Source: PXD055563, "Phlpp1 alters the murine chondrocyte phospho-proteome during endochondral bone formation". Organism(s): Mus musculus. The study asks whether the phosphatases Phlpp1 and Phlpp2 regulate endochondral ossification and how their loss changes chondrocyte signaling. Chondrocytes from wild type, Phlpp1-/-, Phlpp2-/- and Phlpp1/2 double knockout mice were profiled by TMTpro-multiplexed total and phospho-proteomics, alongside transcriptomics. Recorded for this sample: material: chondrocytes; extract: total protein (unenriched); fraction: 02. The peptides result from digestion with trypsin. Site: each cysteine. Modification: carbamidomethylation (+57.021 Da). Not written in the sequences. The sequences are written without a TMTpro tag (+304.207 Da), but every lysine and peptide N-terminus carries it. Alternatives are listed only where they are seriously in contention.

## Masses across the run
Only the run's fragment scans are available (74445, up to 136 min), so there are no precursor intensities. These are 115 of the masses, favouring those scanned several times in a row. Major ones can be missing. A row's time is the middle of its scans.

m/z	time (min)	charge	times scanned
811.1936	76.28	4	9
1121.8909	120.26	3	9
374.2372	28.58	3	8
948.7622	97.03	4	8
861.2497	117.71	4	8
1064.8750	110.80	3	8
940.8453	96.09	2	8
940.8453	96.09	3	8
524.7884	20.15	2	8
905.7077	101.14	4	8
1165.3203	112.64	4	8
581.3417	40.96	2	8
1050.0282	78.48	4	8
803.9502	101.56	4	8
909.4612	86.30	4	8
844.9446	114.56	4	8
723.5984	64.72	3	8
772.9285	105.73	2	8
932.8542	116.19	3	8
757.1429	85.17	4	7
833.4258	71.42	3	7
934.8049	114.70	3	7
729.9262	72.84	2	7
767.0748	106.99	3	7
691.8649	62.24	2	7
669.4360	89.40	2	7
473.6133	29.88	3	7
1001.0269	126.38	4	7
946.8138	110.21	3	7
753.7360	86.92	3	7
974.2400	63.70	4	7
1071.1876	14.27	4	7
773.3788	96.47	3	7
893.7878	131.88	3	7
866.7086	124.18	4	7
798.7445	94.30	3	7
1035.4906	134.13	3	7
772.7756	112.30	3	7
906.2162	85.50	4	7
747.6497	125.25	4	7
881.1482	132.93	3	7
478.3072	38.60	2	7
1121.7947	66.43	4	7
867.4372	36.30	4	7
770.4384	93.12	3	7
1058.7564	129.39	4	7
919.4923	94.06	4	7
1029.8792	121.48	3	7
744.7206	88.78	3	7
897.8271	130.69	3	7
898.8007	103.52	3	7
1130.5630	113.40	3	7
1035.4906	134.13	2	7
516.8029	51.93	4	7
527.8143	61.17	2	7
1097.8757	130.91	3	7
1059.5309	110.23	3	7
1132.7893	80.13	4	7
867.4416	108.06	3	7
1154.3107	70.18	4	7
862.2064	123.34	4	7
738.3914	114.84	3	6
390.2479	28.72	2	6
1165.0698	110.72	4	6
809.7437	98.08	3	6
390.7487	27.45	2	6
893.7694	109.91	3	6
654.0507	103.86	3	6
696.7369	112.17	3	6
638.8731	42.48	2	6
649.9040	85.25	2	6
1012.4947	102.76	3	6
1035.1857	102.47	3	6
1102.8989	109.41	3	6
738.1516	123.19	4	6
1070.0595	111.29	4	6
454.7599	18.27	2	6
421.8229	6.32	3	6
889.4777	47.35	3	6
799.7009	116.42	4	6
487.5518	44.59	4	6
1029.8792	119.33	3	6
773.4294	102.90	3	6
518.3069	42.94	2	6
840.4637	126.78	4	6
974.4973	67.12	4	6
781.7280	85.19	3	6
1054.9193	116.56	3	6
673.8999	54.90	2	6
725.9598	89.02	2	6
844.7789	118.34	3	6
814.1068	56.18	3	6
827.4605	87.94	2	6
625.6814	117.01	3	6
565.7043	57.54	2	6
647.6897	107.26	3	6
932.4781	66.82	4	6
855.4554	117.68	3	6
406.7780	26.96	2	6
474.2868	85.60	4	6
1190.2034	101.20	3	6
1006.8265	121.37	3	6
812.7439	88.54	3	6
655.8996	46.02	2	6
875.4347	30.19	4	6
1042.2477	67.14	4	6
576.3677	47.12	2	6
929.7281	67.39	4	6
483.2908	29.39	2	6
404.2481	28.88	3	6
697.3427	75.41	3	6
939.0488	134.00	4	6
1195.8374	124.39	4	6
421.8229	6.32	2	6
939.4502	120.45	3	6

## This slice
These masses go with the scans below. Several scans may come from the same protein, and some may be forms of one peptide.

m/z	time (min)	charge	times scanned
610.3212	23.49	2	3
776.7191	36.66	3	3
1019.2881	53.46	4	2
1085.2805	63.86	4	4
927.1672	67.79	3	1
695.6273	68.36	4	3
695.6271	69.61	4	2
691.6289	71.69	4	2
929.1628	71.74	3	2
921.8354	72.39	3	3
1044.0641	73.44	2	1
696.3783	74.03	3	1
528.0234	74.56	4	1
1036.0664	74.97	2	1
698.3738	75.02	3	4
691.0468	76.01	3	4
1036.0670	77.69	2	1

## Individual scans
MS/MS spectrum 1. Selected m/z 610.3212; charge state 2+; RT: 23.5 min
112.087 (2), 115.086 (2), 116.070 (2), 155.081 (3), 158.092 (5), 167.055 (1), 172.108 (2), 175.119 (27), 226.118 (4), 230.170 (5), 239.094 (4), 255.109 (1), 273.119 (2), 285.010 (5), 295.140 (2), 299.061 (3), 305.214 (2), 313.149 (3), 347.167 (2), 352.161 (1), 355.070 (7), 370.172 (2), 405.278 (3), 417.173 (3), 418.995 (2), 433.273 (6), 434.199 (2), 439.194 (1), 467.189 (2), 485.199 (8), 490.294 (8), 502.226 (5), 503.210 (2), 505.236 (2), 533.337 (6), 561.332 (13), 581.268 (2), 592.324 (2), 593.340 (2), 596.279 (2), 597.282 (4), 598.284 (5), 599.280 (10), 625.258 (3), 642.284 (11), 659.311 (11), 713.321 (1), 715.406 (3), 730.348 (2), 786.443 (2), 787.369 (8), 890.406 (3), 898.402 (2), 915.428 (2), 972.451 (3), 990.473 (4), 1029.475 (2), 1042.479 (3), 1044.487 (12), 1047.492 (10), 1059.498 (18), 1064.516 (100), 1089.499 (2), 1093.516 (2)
Interpretation: QGAPGASGDR - very high
From: Collagen alpha-1(II) chain (Col2a1, P28481)
Marked peaks: y1 (175.119), y3 (347.167), y4 (434.199), y5 (505.236), y7 (659.311), y8 (730.348), y9 (787.369), b1 (433.273), b2 (490.294), b3 (561.332), b5 (715.406), b6 (786.443), y1-NH3 (158.092), y2-NH3 (273.119), y4-NH3 (417.173), y7-NH3 (642.284), y8-NH3 (713.321), a1 (405.278), a3 (533.337), internal GAP (226.118), internal PGAS (313.149), internal PGASG (370.172), internal PGASGD (485.199), R-NH3 immonium (112.087), tag ion (305.214)

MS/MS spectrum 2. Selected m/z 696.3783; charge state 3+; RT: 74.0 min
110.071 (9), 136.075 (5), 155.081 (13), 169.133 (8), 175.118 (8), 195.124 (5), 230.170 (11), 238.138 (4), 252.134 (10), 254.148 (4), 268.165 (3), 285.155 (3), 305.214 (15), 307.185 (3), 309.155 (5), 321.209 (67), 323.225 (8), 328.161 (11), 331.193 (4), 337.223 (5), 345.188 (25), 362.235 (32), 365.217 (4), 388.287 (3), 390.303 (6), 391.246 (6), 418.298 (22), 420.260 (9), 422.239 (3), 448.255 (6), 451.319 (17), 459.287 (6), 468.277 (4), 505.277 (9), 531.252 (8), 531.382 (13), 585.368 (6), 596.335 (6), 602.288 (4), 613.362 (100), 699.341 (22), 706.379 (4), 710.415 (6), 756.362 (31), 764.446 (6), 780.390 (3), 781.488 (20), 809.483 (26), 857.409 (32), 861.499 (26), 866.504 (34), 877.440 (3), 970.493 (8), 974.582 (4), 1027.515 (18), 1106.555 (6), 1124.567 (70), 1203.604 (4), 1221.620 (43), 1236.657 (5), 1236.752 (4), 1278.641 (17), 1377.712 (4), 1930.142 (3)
Interpretation: GPPGPVGPPGLTGPAGEP(ox)GR - moderate
From: Collagen alpha-1(II) chain (Col2a1, P28481), if the peptide is right
Marked peaks: y1 (175.118), y3 (345.188), y5 (531.252), y6 (602.288), y7 (699.341), y8 (756.362), y9 (857.409), y10 (970.493), y11 (1027.515), y12 (1124.567), y13 (1221.620), y14 (1278.641), y15 (1377.712), b1 (362.235), b2 (459.287), b4 (613.362), b5 (710.415), b6 (809.483), b7 (866.504), y3-NH3 (328.161), y12-H2O (1106.555), y13-H2O (1203.604), a4 (585.368), a6 (781.488), internal PG (155.081), internal PPG (252.134), internal GPV (254.148), internal PGL (268.165), internal GPPG (309.155), internal PPGL (365.217), internal PPGPV (448.255), internal PPGPVG (505.277), tag ion (305.214)

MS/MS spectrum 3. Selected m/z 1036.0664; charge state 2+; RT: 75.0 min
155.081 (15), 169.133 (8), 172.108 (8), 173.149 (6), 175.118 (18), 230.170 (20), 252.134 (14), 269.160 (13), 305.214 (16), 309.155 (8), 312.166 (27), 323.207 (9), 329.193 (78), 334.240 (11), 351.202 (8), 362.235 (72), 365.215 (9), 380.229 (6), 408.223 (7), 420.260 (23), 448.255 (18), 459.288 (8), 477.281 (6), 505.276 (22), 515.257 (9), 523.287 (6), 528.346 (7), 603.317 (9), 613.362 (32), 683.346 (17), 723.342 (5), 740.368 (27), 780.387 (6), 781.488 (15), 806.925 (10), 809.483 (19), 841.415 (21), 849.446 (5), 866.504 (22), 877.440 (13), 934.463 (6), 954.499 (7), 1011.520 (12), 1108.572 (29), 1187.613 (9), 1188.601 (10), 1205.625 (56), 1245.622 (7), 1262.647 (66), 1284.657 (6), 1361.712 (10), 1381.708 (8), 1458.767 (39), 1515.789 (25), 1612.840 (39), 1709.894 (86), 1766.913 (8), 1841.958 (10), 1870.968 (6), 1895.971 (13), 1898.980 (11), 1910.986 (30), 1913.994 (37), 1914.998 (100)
Interpretation: GPPGPVGPPGLTGPAGEPGR - very high
From: Collagen alpha-1(II) chain (Col2a1, P28481)
Marked peaks: y1 (175.118), y3 (329.193), y5 (515.257), y7 (683.346), y8 (740.368), y9 (841.415), y10 (954.499), y11 (1011.520), y12 (1108.572), y13 (1205.625), y13^2 (603.317), y14 (1262.647), y15 (1361.712), y16 (1458.767), y17 (1515.789), y18 (1612.840), y18^2 (806.925), y19 (1709.894), b1 (362.235), b2 (459.288), b4 (613.362), b6 (809.483), b7 (866.504), y3-NH3 (312.166), y8-NH3 (723.342), y13-H2O (1187.613), y13-NH3 (1188.601), y14-NH3 (1245.622), a1 (334.240), a3 (528.346), a6 (781.488), internal PG (155.081), internal PPG (252.134), internal GPPG (309.155), internal PGPV (351.202), internal PPGL (365.215), internal PGPVG (408.223), internal PPGPV (448.255), internal PPGPVG (505.276), internal PPGLTG (523.287), tag ion (305.214)

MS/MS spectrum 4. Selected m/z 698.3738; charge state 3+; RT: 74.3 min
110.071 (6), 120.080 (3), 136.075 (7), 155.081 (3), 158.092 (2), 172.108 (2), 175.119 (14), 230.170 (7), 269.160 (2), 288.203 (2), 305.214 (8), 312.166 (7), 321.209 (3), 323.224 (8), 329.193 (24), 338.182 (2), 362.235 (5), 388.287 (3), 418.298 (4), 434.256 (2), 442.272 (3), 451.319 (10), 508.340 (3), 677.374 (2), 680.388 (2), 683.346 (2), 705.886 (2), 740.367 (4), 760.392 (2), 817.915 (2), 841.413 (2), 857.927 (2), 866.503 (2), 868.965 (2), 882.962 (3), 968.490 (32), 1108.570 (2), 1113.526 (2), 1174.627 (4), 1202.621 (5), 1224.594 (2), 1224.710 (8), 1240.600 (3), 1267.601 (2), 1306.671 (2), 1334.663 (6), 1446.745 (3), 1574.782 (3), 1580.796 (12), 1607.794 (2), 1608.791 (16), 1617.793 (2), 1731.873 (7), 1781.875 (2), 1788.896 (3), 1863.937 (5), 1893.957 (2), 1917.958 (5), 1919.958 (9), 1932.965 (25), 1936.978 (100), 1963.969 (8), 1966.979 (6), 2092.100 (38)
Interpretation: unknown

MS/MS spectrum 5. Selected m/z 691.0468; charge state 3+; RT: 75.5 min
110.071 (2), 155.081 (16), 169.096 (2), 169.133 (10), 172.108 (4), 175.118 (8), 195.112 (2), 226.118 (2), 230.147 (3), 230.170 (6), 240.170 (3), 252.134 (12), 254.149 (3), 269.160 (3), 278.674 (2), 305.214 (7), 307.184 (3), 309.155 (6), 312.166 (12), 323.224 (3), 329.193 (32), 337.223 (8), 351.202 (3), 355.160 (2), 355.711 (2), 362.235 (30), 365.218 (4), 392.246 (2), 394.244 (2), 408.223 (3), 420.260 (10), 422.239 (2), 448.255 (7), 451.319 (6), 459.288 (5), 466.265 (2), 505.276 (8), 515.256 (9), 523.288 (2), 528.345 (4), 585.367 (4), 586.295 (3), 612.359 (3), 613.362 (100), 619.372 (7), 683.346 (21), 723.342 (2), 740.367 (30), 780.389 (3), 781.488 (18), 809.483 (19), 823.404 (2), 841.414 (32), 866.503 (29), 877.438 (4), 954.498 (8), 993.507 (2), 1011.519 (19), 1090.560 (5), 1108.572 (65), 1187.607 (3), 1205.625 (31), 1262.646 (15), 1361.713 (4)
Same neutral mass as scan 3, in a different charge state. Recurring here: that scan's y8, y9, y10, y11, y12, y13, y14 and y15.
Interpretation: GPPGPVGPPGLTGPAGEPGR - very high
From: Collagen alpha-1(II) chain (Col2a1, P28481)
Marked peaks: y1 (175.118), y3 (329.193), y5 (515.256), y6 (586.295), y7 (683.346), y8 (740.367), y9 (841.414), y10 (954.498), y11 (1011.519), y12 (1108.572), y13 (1205.625), y14 (1262.646), y15 (1361.713), b1 (362.235), b2 (459.288), b4 (613.362), b6 (809.483), b7 (866.503), y3-NH3 (312.166), y8-NH3 (723.342), y9-H2O (823.404), y11-H2O (993.507), y12-H2O (1090.560), y13-H2O (1187.607), a3 (528.345), a4 (585.367), a6 (781.488), internal PG (155.081), internal PA (169.096), internal PP (195.112), internal GPA (226.118), internal PPG (252.134), internal GPV (254.149), internal GPPG (309.155), internal PGPV (351.202), internal PAGE (355.160), internal PPGL (365.218), internal PGPVG (408.223), internal PPGPV (448.255), internal PPGLT (466.265), internal PPGPVG (505.276), internal PPGLTG (523.288), tag ion (305.214)

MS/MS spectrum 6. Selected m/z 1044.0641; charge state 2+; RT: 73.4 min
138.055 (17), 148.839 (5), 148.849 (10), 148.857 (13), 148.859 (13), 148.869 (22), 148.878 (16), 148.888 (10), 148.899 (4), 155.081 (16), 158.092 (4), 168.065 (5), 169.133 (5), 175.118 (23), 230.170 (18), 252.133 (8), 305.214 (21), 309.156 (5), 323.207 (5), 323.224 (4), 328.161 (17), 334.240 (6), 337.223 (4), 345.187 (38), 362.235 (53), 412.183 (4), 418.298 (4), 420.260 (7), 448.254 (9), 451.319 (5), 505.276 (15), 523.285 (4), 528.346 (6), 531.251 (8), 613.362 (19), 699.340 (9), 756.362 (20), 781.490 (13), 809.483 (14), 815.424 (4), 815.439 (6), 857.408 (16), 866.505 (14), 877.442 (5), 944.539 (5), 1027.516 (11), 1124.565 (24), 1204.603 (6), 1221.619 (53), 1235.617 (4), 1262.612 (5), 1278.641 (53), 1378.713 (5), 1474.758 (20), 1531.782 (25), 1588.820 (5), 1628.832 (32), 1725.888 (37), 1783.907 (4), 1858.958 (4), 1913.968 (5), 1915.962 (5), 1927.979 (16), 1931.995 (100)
Compared with scan 5, this peptide measures about 16.00 Da heavier. The peaks in common include that scan's b1, b4, b6, b7 and y1. Moved by the same mass: that scan's y3 to 345.187, y5 to 531.251, y7 to 699.340, y8 to 756.362, y9 to 857.408.
Interpretation: GPPGPVGPPGLTGPAGEP(ox)GR - moderate
From: Collagen alpha-1(II) chain (Col2a1, P28481), if the peptide is right
Marked peaks: y1 (175.118), y3 (345.187), y5 (531.251), y7 (699.340), y8 (756.362), y9 (857.408), y11 (1027.516), y12 (1124.565), y13 (1221.619), y14 (1278.641), y16 (1474.758), y17 (1531.782), y18 (1628.832), y19 (1725.888), b1 (362.235), b4 (613.362), b6 (809.483), b7 (866.505), y1-NH3 (158.092), y3-NH3 (328.161), y13-NH3 (1204.603), a1 (334.240), a3 (528.346), a6 (781.490), internal PG (155.081), internal PPG (252.133), internal GPPG (309.156), internal PPGPV (448.254), internal PPGPVG (505.276), internal PPGLTG (523.285), tag ion (305.214)

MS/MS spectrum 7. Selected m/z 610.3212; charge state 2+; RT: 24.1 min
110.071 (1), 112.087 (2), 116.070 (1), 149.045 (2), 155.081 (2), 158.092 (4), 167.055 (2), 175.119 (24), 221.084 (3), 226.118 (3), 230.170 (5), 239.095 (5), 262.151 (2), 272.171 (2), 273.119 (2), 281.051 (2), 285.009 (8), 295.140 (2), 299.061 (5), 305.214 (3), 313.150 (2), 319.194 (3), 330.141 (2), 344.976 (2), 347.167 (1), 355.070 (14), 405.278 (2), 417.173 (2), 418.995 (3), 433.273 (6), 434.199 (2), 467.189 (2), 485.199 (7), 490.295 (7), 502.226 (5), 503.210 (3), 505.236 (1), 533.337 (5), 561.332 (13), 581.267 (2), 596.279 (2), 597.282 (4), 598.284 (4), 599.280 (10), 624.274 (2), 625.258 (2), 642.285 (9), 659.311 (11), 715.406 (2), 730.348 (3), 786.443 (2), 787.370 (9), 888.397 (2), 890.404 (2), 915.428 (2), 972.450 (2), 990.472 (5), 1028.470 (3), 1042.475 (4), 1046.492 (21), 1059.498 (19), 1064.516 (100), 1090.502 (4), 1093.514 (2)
The same precursor as scan 1. The peaks in common include that scan's b6, y1, y3, y4, y5, y7, y8 and y9.
Interpretation: QGAPGASGDR - very high
From: Collagen alpha-1(II) chain (Col2a1, P28481)
Marked peaks: y1 (175.119), y3 (347.167), y4 (434.199), y5 (505.236), y7 (659.311), y8 (730.348), y9 (787.370), b1 (433.273), b2 (490.295), b3 (561.332), b5 (715.406), b6 (786.443), y1-NH3 (158.092), y2-NH3 (273.119), y3-NH3 (330.141), y4-NH3 (417.173), y7-NH3 (642.285), a1 (405.278), a3 (533.337), internal GAP (226.118), internal PGAS (313.150), internal PGASGD (485.199), R-NH3 immonium (112.087), tag ion (305.214)

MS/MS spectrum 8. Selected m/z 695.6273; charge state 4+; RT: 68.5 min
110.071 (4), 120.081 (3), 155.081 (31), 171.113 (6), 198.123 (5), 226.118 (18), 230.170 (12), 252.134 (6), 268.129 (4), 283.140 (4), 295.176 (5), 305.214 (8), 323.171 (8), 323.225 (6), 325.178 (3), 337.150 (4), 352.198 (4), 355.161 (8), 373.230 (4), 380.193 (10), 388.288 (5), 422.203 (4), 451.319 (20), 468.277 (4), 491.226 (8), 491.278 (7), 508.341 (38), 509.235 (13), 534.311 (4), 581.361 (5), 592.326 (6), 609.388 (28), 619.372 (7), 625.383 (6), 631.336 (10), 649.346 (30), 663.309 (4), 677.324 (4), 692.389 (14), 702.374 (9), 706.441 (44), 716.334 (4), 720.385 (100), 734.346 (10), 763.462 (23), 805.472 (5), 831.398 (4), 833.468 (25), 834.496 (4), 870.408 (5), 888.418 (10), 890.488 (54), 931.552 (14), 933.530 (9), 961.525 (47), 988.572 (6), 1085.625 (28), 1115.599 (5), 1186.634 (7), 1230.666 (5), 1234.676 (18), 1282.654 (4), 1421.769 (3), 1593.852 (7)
Interpretation: GETGALGAPGAPGPP(ox)GSPGPAGPTGK - very low; or GETGALGAPGAP(ox)GPPGSPGPAGPTGK - very low
These differ only in where the modification sits.
From: Collagen alpha-1(II) chain (Col2a1, P28481), if the peptide is right
Marked peaks, taking the likeliest candidate: y1 (451.319), y2 (508.341), y3 (609.388), y4 (706.441), y5 (763.462), y6 (834.496), y7 (931.552), y8 (988.572), y9 (1085.625), y15 (1593.852), b2 (491.278), b3 (592.326), b4 (649.346), b5 (720.385), b6 (833.468), b7 (890.488), b8 (961.525), b10 (1115.599), b11 (1186.634), y5-H2O^2 (373.230), y9-H2O^2 (534.311), y13-H2O (1421.769), b4-H2O (631.336), b5-H2O (702.374), a5 (692.389), a6 (805.472), a8 (933.530), internal PG (155.081), internal LG (171.113), internal GAP (226.118), internal PGP (252.134), internal GPP(ox) (268.129), internal GAPG (283.140), internal PGAP (323.171), internal PP(ox)GS (355.161), internal PGAPG (380.193), internal PGPP(ox)G (422.203), internal PGPP(ox)GS (509.235), tag ion (305.214)

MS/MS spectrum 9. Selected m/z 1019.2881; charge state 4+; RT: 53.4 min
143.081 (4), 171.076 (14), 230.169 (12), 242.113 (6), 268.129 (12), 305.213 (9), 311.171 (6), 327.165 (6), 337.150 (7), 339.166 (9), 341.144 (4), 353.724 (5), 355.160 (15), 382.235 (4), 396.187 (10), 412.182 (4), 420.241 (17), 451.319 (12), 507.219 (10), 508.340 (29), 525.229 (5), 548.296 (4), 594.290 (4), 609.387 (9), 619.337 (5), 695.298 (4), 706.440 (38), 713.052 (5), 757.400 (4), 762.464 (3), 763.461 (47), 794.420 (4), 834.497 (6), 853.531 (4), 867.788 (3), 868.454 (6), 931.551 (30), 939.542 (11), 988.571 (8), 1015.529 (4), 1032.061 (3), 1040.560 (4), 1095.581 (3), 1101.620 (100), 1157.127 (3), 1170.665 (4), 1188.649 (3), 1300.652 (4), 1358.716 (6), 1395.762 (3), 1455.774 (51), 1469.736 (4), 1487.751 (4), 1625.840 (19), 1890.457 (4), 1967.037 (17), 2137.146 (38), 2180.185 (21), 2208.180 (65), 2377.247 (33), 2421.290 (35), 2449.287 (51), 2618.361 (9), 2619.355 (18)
Interpretation: no peptide assigned

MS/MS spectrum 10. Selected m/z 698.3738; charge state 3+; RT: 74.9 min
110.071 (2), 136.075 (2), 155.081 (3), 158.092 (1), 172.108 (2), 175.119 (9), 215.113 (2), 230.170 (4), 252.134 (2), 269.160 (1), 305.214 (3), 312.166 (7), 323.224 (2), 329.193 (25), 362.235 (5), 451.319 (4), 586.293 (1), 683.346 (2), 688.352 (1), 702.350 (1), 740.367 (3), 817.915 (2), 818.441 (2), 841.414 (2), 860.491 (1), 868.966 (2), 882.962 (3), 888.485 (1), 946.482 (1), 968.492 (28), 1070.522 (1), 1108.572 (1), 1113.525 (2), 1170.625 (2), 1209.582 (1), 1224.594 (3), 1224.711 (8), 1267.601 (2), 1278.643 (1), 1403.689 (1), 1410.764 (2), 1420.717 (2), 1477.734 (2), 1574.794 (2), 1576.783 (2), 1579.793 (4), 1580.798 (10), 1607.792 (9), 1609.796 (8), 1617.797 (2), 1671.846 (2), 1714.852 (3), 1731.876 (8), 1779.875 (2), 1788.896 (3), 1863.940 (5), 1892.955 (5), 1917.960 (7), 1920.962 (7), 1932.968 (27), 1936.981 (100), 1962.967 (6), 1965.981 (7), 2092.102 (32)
Interpretation: none found

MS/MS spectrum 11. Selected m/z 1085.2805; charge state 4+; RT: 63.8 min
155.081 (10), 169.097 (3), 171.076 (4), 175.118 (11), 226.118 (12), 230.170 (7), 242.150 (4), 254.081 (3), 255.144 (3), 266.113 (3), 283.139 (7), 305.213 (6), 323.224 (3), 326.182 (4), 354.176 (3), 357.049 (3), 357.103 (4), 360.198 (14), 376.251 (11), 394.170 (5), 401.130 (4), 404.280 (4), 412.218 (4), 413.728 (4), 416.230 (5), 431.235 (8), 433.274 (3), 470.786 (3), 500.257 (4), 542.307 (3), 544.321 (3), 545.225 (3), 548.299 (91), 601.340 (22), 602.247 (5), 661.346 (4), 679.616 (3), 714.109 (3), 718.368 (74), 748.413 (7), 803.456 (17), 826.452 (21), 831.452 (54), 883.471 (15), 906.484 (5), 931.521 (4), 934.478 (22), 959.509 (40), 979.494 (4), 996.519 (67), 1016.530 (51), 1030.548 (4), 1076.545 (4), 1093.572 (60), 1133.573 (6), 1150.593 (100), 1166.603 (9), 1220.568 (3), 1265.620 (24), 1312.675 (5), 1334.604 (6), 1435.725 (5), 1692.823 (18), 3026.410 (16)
Interpretation: AGDP(ox)GLQGP(ox)AGAP(ox)GEKGEP(ox)GDDGP(ox)SGLDGPP(ox)GPQGLAGQR - moderate
From: Collagen alpha-1(II) chain (Col2a1, P28481), if the peptide is right
Marked peaks: y1 (175.118), y3 (360.198), y4 (431.235), y5 (544.321), y6 (601.340), y8 (826.452), y8^2 (413.728), y9 (883.471), y10 (996.519), y11 (1093.572), y12 (1150.593), y13 (1265.620), y15 (1435.725), y18 (1692.823), b1 (376.251), b2 (433.274), b3 (548.299), b4 (661.346), b5 (718.368), b6 (831.452), b7 (959.509), b8 (1016.530), b16^2 (1030.548), y10-NH3 (979.494), y11-NH3 (1076.545), y12-NH3 (1133.573), a6 (803.456), a7 (931.521), internal GP (155.081), internal P(ox)G (171.076), internal PQ (226.118), internal LQ (242.150), internal GPQ (283.139), internal P(ox)GDD (401.130), internal P(ox)GLQ (412.218), internal EKGE (748.413), tag ion (305.213)

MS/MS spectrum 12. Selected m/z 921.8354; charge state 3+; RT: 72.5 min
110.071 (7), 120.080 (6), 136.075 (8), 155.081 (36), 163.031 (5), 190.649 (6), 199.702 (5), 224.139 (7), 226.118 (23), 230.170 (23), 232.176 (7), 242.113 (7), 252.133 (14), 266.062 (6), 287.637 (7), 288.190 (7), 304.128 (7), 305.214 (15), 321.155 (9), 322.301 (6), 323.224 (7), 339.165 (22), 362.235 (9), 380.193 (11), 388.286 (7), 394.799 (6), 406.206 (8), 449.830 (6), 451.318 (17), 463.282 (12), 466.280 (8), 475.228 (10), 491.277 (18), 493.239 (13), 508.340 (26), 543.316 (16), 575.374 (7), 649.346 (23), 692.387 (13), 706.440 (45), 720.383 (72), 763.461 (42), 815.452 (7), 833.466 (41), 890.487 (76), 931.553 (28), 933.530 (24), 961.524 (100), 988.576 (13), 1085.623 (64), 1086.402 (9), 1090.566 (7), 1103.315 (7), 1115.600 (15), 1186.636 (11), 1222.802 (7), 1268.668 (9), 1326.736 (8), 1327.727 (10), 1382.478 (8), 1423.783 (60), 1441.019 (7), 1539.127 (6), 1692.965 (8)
Interpretation: GETGALGAPGAPGPPGSPGPAGPTGK - very high
From: Collagen alpha-1(II) chain (Col2a1, P28481)
Marked peaks: y1 (451.318), y2 (508.340), y4 (706.440), y5 (763.461), y7 (931.553), y7^2 (466.280), y8 (988.576), y9 (1085.623), y9^2 (543.316), y12 (1326.736), y13 (1423.783), b1 (362.235), b2 (491.277), b4 (649.346), b5 (720.383), b6 (833.466), b7 (890.487), b8 (961.524), b10 (1115.600), b11 (1186.636), b6-H2O (815.452), a2 (463.282), a5 (692.387), a8 (933.530), internal PG (155.081), internal GAP (226.118), internal PGS (242.113), internal PGP (252.133), internal PPGS (339.165), internal PGAPG (380.193), internal PGPPG (406.206), internal PGPPGS (493.239), tag ion (305.214)

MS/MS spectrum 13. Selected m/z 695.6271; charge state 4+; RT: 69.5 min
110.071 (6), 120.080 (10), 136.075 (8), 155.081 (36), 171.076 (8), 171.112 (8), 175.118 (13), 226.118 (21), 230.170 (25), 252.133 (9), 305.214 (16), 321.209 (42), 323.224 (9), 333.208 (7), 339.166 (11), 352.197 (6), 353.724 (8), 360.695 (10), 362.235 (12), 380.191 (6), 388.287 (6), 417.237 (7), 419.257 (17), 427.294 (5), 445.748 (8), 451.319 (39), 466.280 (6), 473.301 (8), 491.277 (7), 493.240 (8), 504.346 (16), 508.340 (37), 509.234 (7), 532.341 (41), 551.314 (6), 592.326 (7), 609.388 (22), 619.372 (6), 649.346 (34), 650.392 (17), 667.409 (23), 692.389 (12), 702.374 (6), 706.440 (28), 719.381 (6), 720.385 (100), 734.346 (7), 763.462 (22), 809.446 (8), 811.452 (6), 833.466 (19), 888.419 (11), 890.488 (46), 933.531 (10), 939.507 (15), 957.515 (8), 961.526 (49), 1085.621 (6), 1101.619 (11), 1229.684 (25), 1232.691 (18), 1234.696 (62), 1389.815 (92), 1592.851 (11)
Interpretation: GETGALGAPGAPGPPGSP(ox)GPAGPTGK - low; or GETGALGAPGAPGPP(ox)GSPGPAGPTGK - very low; or GETGALGAP(ox)GAPGPPGSPGPAGPTGK - very low; or GETGALGAPGAP(ox)GPPGSPGPAGPTGK - very low
These differ only in where the modification sits.
From: Collagen alpha-1(II) chain (Col2a1, P28481), if the peptide is right
Marked peaks, taking the likeliest candidate: y1 (451.319), y2 (508.340), y3 (609.388), y4 (706.440), y4^2 (353.724), y5 (763.462), y7^2 (466.280), y9 (1101.619), y9^2 (551.314), b1 (362.235), b2 (491.277), b3 (592.326), b4 (649.346), b5 (720.385), b6 (833.466), b7 (890.488), b8 (961.526), b5-H2O (702.374), a5 (692.389), a8 (933.531), internal GAP (226.118), internal PGP (252.133), internal PPGS (339.166), internal PGAPG (380.191), internal PGPPGS (493.240), internal PPGSP(ox)G (509.234), tag ion (305.214)

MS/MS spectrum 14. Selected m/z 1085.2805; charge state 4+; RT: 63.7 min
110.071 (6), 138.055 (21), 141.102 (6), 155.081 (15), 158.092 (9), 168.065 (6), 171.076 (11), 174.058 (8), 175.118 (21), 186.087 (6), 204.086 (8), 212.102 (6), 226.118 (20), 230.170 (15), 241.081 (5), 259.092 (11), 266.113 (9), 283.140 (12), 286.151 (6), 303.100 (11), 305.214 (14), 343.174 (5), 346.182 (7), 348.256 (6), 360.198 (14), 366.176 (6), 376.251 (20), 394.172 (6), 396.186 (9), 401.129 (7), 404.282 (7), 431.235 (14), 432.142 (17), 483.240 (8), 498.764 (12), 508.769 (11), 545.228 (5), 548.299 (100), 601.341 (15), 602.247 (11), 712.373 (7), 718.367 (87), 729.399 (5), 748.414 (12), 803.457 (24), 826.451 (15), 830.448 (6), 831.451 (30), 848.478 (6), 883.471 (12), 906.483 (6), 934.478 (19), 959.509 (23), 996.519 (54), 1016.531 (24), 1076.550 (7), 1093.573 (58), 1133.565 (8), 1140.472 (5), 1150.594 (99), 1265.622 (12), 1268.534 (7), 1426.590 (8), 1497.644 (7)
Interpretation: AGDP(ox)GLQGP(ox)AGAP(ox)GEKGEP(ox)GDDGP(ox)SGLDGPP(ox)GPQGLAGQR - low
From: Collagen alpha-1(II) chain (Col2a1, P28481), if the peptide is right
Marked peaks: y1 (175.118), y3 (360.198), y4 (431.235), y6 (601.341), y7 (729.399), y8 (826.451), y9 (883.471), y10 (996.519), y10^2 (498.764), y11 (1093.573), y12 (1150.594), y13 (1265.622), b1 (376.251), b3 (548.299), b5 (718.367), b6 (831.451), b7 (959.509), b8 (1016.531), y1-NH3 (158.092), y2-NH3 (286.151), y3-NH3 (343.174), y7-NH3 (712.373), y11-NH3 (1076.550), y12-NH3 (1133.565), a1 (348.256), a6 (803.457), internal GP (155.081), internal P(ox)G (171.076), internal QG (186.087), internal PQ (226.118), internal GPQ (283.140), internal P(ox)GPQ (396.186), internal P(ox)GDD (401.129), internal EKGE (748.414), tag ion (305.214)

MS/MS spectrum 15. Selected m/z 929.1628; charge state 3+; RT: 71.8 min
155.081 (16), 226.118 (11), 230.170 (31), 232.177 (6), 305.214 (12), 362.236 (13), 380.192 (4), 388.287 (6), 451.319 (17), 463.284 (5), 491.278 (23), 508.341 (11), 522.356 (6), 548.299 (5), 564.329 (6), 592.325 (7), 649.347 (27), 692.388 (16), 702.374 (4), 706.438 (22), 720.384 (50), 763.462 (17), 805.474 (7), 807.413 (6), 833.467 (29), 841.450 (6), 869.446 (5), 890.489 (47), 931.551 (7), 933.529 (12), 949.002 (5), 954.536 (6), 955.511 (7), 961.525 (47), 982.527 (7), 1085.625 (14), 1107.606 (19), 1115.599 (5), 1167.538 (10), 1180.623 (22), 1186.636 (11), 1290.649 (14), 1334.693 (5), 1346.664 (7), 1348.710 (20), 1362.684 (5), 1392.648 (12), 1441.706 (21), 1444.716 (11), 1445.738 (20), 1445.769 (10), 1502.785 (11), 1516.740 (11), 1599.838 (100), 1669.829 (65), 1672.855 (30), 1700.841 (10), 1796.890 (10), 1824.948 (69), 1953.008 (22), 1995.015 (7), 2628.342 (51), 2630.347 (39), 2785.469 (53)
Interpretation: unknown

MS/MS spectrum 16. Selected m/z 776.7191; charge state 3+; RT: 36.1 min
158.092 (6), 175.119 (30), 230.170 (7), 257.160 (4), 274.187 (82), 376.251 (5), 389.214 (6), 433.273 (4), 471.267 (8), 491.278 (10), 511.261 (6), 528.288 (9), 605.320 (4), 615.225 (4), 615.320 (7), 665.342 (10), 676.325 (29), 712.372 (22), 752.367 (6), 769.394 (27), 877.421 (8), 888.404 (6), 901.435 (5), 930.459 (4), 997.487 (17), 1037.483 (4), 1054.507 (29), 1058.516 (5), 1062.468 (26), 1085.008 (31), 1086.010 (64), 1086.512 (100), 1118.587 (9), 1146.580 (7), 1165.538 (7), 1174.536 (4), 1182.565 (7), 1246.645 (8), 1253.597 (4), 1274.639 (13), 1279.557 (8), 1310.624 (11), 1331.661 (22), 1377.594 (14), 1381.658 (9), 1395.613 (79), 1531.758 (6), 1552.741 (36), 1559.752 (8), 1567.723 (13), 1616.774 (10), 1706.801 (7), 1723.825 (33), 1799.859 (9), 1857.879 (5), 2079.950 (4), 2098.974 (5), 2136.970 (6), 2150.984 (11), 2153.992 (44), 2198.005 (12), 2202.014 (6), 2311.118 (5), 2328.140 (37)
Interpretation: QGDRGEAGAQGPMGPSGPAGAR - very high
From: Collagen alpha-1(II) chain (Col2a1, P28481)
Marked peaks: y1 (175.119), y5 (471.267), y6 (528.288), y7 (615.320), y8 (712.372), y9 (769.394), y11 (997.487), y12 (1054.507), y13 (1182.565), y14 (1253.597), y15 (1310.624), y16 (1381.658), y18 (1567.723), y19 (1723.825), b1 (433.273), b3 (605.320), b9 (1146.580), b10 (1274.639), b11 (1331.661), b13 (1559.752), b14 (1616.774), b17 (1857.879), y1-NH3 (158.092), y6-NH3 (511.261), y9-NH3 (752.367), y12-NH3 (1037.483), y13-NH3 (1165.538), y19-NH3 (1706.801), b6-NH3 (930.459), b8-NH3 (1058.516), a9 (1118.587), a10 (1246.645), a13 (1531.758), parent (2328.140)

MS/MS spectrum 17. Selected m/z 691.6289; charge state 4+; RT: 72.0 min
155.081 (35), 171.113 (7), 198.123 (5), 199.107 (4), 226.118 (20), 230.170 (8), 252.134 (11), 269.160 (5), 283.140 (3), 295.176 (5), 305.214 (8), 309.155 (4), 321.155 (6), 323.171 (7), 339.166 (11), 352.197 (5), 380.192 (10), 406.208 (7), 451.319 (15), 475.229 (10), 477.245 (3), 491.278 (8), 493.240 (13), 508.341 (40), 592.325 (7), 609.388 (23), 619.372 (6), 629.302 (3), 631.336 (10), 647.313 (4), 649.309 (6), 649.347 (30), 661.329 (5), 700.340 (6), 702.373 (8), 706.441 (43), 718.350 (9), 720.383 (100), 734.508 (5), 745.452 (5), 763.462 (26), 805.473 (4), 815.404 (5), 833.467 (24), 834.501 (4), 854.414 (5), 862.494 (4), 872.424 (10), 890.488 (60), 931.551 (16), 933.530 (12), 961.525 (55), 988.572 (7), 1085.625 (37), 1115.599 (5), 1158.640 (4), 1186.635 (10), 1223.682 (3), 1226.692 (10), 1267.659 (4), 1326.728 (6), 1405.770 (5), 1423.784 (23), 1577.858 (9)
Same neutral mass as scan 12, at another charge. Recurring here: that scan's y2, y4, y5, y7, y8, y9, y12 and y13.
Interpretation: GETGALGAPGAPGPPGSPGPAGPTGK - very high
From: Collagen alpha-1(II) chain (Col2a1, P28481)
Marked peaks: y1 (451.319), y2 (508.341), y3 (609.388), y4 (706.441), y5 (763.462), y6 (834.501), y7 (931.551), y8 (988.572), y9 (1085.625), y12 (1326.728), y13 (1423.784), y15 (1577.858), b2 (491.278), b3 (592.325), b4 (649.347), b5 (720.383), b6 (833.467), b7 (890.488), b8 (961.525), b10 (1115.599), b11 (1186.635), y5-H2O (745.452), y13-H2O (1405.770), b4-H2O (631.336), b5-H2O (702.373), a6 (805.473), a7 (862.494), a8 (933.530), a11 (1158.640), internal PG (155.081), internal LG (171.113), internal PT (199.107), internal GAP (226.118), internal PGP (252.134), internal GAPG (283.140), internal GPPG (309.155), internal PGAP (323.171), internal PPGS (339.166), internal PGAPG (380.192), internal PGPPG (406.208), internal PGAPGP (477.245), internal PGPPGS (493.240), tag ion (305.214)

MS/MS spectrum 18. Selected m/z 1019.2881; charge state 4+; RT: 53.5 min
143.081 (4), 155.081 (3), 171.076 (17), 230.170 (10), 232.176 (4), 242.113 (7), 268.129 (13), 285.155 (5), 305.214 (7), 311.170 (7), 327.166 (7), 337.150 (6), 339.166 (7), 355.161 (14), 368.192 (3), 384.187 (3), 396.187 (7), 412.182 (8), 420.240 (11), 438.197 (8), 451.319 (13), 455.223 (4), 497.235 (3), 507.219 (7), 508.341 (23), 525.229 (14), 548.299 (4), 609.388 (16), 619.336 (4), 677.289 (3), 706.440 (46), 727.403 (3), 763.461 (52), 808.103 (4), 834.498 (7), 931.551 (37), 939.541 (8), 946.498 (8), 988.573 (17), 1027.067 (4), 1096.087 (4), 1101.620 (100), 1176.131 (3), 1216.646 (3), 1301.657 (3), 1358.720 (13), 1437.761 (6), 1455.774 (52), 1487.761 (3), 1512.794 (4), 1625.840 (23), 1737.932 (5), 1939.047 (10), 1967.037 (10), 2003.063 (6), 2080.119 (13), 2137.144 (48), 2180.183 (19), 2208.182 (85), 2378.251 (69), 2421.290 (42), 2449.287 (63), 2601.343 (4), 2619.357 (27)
Interpretation: unknown

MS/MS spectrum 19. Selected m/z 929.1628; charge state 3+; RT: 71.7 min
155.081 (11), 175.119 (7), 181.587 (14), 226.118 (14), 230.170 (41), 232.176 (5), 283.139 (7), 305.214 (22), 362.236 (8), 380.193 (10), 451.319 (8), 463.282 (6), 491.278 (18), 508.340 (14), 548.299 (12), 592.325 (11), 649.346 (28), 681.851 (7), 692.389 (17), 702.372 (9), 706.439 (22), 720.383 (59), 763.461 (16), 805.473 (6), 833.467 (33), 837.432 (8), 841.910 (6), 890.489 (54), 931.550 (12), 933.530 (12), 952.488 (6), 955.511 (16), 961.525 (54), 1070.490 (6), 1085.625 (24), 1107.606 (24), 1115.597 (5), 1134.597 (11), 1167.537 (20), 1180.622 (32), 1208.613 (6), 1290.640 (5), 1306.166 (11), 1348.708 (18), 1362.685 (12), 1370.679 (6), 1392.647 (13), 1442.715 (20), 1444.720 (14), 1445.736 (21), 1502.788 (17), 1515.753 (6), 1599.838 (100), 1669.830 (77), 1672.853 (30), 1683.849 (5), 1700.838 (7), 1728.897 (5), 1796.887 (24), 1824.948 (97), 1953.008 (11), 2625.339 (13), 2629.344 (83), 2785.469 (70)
Interpretation: unknown

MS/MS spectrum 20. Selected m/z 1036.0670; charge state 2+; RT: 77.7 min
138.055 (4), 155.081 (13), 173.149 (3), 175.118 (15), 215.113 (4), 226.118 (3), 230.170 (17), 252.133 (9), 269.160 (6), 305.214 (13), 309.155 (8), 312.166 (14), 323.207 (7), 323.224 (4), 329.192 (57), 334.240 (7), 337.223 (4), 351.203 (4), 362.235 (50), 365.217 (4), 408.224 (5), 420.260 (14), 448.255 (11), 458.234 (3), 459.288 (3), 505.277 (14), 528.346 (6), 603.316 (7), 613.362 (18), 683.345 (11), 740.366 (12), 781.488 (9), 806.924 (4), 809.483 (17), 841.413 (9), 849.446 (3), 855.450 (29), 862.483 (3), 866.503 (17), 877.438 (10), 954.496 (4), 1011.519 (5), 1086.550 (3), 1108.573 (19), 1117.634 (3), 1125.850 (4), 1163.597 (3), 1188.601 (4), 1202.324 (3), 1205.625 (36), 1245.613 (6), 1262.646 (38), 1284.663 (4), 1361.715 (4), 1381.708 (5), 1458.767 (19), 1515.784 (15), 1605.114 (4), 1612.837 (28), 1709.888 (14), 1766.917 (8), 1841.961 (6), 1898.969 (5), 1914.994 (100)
Same neutral mass as scan 5, in a different charge state, but 2 min later. The peaks in common include that scan's y8, y9, y10, y11, y12, y13, y14 and y15.
Interpretation: GPPGPVGPPGLTGPAGEPGR - very high
From: Collagen alpha-1(II) chain (Col2a1, P28481)
Marked peaks: y1 (175.118), y3 (329.192), y4 (458.234), y7 (683.345), y8 (740.366), y9 (841.413), y10 (954.496), y11 (1011.519), y12 (1108.573), y13 (1205.625), y13^2 (603.316), y14 (1262.646), y15 (1361.715), y16 (1458.767), y17 (1515.784), y18 (1612.837), y18^2 (806.924), y19 (1709.888), y19^2 (855.450), b1 (362.235), b2 (459.288), b4 (613.362), b6 (809.483), b7 (866.503), b10 (1117.634), y2-NH3 (215.113), y3-NH3 (312.166), y13-NH3 (1188.601), y14-NH3 (1245.613), a1 (334.240), a3 (528.346), a6 (781.488), internal PG (155.081), internal GPA (226.118), internal PPG (252.133), internal GPPG (309.155), internal PGPV (351.203), internal PPGL (365.217), internal PGPVG (408.224), internal PPGPV (448.255), internal PPGPVG (505.277), tag ion (305.214)

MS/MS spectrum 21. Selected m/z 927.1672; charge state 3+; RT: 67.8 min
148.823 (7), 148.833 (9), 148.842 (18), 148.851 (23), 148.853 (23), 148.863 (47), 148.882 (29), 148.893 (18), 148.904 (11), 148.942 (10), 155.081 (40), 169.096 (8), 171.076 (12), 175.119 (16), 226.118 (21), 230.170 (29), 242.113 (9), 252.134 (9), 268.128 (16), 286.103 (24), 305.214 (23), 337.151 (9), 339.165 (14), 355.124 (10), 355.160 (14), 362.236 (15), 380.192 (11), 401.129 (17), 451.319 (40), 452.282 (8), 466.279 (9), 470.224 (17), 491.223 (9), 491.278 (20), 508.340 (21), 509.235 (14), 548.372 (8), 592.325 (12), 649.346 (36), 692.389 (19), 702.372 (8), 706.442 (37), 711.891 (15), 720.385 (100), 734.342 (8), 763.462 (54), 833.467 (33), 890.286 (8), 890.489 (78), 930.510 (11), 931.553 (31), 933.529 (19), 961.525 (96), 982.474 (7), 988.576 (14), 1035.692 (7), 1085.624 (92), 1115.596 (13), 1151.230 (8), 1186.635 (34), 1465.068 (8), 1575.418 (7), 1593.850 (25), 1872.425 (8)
Interpretation: GETGALGAPGAP(ox)GPPGSPGPAGPTGK - low; or GETGALGAPGAPGPP(ox)GSPGPAGPTGK - very low
These differ only in where the modification sits.
From: Collagen alpha-1(II) chain (Col2a1, P28481), if the peptide is right
Marked peaks, taking the likeliest candidate: y1 (451.319), y2 (508.340), y4 (706.442), y5 (763.462), y7 (931.553), y7^2 (466.279), y8 (988.576), y9 (1085.624), y15 (1593.850), b1 (362.236), b2 (491.278), b3 (592.325), b4 (649.346), b5 (720.385), b6 (833.467), b7 (890.489), b8 (961.525), b10 (1115.596), b11 (1186.635), b5-H2O (702.372), a5 (692.389), a8 (933.529), internal PG (155.081), internal AP (169.096), internal P(ox)G (171.076), internal GAP (226.118), internal GAP(ox) (242.113), internal GPP (252.134), internal P(ox)GP (268.128), internal PGAP(ox) (339.165), internal PGPAG (380.192), internal P(ox)GPPGS (509.235), tag ion (305.214)

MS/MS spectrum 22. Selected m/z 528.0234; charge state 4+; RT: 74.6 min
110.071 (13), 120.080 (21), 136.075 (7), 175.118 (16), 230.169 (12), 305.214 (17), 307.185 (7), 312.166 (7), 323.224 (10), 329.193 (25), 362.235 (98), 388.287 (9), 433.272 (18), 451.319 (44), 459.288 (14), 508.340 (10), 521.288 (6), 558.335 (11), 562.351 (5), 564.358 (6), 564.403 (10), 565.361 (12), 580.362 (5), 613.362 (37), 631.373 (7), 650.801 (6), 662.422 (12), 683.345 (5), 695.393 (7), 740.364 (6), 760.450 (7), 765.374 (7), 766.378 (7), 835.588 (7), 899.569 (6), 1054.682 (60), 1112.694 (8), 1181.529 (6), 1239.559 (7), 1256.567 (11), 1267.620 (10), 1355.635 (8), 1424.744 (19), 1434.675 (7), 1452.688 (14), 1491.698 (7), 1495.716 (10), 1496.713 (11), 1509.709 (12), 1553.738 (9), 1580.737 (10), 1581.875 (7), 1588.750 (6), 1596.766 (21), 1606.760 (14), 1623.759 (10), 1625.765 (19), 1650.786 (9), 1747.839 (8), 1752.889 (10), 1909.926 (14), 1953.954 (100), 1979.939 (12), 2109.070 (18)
Interpretation: not identified

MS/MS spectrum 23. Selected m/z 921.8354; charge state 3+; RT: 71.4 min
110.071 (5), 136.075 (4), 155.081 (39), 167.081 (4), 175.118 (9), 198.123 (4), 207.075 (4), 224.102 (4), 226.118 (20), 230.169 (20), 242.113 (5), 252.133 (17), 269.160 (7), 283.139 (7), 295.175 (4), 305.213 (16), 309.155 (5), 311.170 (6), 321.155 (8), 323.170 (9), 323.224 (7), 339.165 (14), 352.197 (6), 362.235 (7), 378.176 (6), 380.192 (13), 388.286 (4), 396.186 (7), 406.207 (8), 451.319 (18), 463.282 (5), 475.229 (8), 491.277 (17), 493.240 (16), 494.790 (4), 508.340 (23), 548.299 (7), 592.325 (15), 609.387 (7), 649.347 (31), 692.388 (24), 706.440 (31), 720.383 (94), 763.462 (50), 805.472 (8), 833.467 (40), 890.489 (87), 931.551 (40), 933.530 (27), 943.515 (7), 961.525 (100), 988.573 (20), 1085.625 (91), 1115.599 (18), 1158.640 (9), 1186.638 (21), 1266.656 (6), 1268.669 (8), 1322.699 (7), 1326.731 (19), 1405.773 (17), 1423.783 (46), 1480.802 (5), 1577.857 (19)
Same precursor as scan 12. The peaks in common include that scan's y2, y4, y5, y7, y8, y9, y12 and y13.
Interpretation: GETGALGAPGAPGPPGSPGPAGPTGK - very high
From: Collagen alpha-1(II) chain (Col2a1, P28481)
Marked peaks: y1 (451.319), y2 (508.340), y3 (609.387), y4 (706.440), y5 (763.462), y7 (931.551), y8 (988.573), y8^2 (494.790), y9 (1085.625), y12 (1326.731), y13 (1423.783), y14 (1480.802), y15 (1577.857), b1 (362.235), b2 (491.277), b3 (592.325), b4 (649.347), b5 (720.383), b6 (833.467), b7 (890.489), b8 (961.525), b10 (1115.599), b11 (1186.638), y13-H2O (1405.773), b8-H2O (943.515), b13-H2O (1322.699), a2 (463.282), a5 (692.388), a6 (805.472), a8 (933.530), a11 (1158.640), internal PG (155.081), internal PGS-H2O (224.102), internal GAP (226.118), internal PGS (242.113), internal PGP (252.133), internal GAPG (283.139), internal GPPG (309.155), internal PGAP (323.170), internal PPGS (339.165), internal PGAPG (380.192), internal PGSPG (396.186), internal PGPPG (406.207), internal PGPPGS (493.240), tag ion (305.213)

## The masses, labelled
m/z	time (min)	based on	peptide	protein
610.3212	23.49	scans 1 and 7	QGAPGASGDR	Col2a1
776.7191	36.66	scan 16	QGDRGEAGAQGPMGPSGPAGAR	Col2a1
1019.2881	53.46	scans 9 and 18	not assigned	-
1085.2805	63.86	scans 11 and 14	AGDP(ox)GLQGP(ox)AGAP(ox)GEKGEP(ox)GDDGP(ox)SGLDGPP(ox)GPQGLAGQR (uncertain)	Col2a1, if the peptide is right
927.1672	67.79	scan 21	GETGALGAPGAP(ox)GPPGSPGPAGPTGK (only a guess)	Col2a1, if the peptide is right
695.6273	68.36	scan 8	GETGALGAPGAPGPP(ox)GSPGPAGPTGK (only a guess)	Col2a1, if the peptide is right
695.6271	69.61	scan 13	GETGALGAPGAPGPPGSP(ox)GPAGPTGK (only a guess)	Col2a1, if the peptide is right
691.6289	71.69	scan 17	GETGALGAPGAPGPPGSPGPAGPTGK	Col2a1
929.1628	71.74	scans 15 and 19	not assigned	-
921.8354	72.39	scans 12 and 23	GETGALGAPGAPGPPGSPGPAGPTGK	Col2a1
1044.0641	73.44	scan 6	GPPGPVGPPGLTGPAGEP(ox)GR (uncertain)	Col2a1, if the peptide is right
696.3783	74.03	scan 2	GPPGPVGPPGLTGPAGEP(ox)GR (uncertain)	Col2a1, if the peptide is right
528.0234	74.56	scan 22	not assigned	-
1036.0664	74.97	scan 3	GPPGPVGPPGLTGPAGEPGR	Col2a1
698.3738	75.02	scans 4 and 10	not assigned	-
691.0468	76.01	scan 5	GPPGPVGPPGLTGPAGEPGR	Col2a1
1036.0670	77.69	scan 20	GPPGPVGPPGLTGPAGEPGR	Col2a1

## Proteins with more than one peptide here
- Scans 1, 3, 5, 7, 12, 16, 17, 20 and 23: 4 peptides of Collagen alpha-1(II) chain (Col2a1, P28481). These scans cover residues 1007-1036 and 1059-1106 of its 1487 residues. Scans 2, 6, 8, 11, 13, 14 and 21 may belong here too.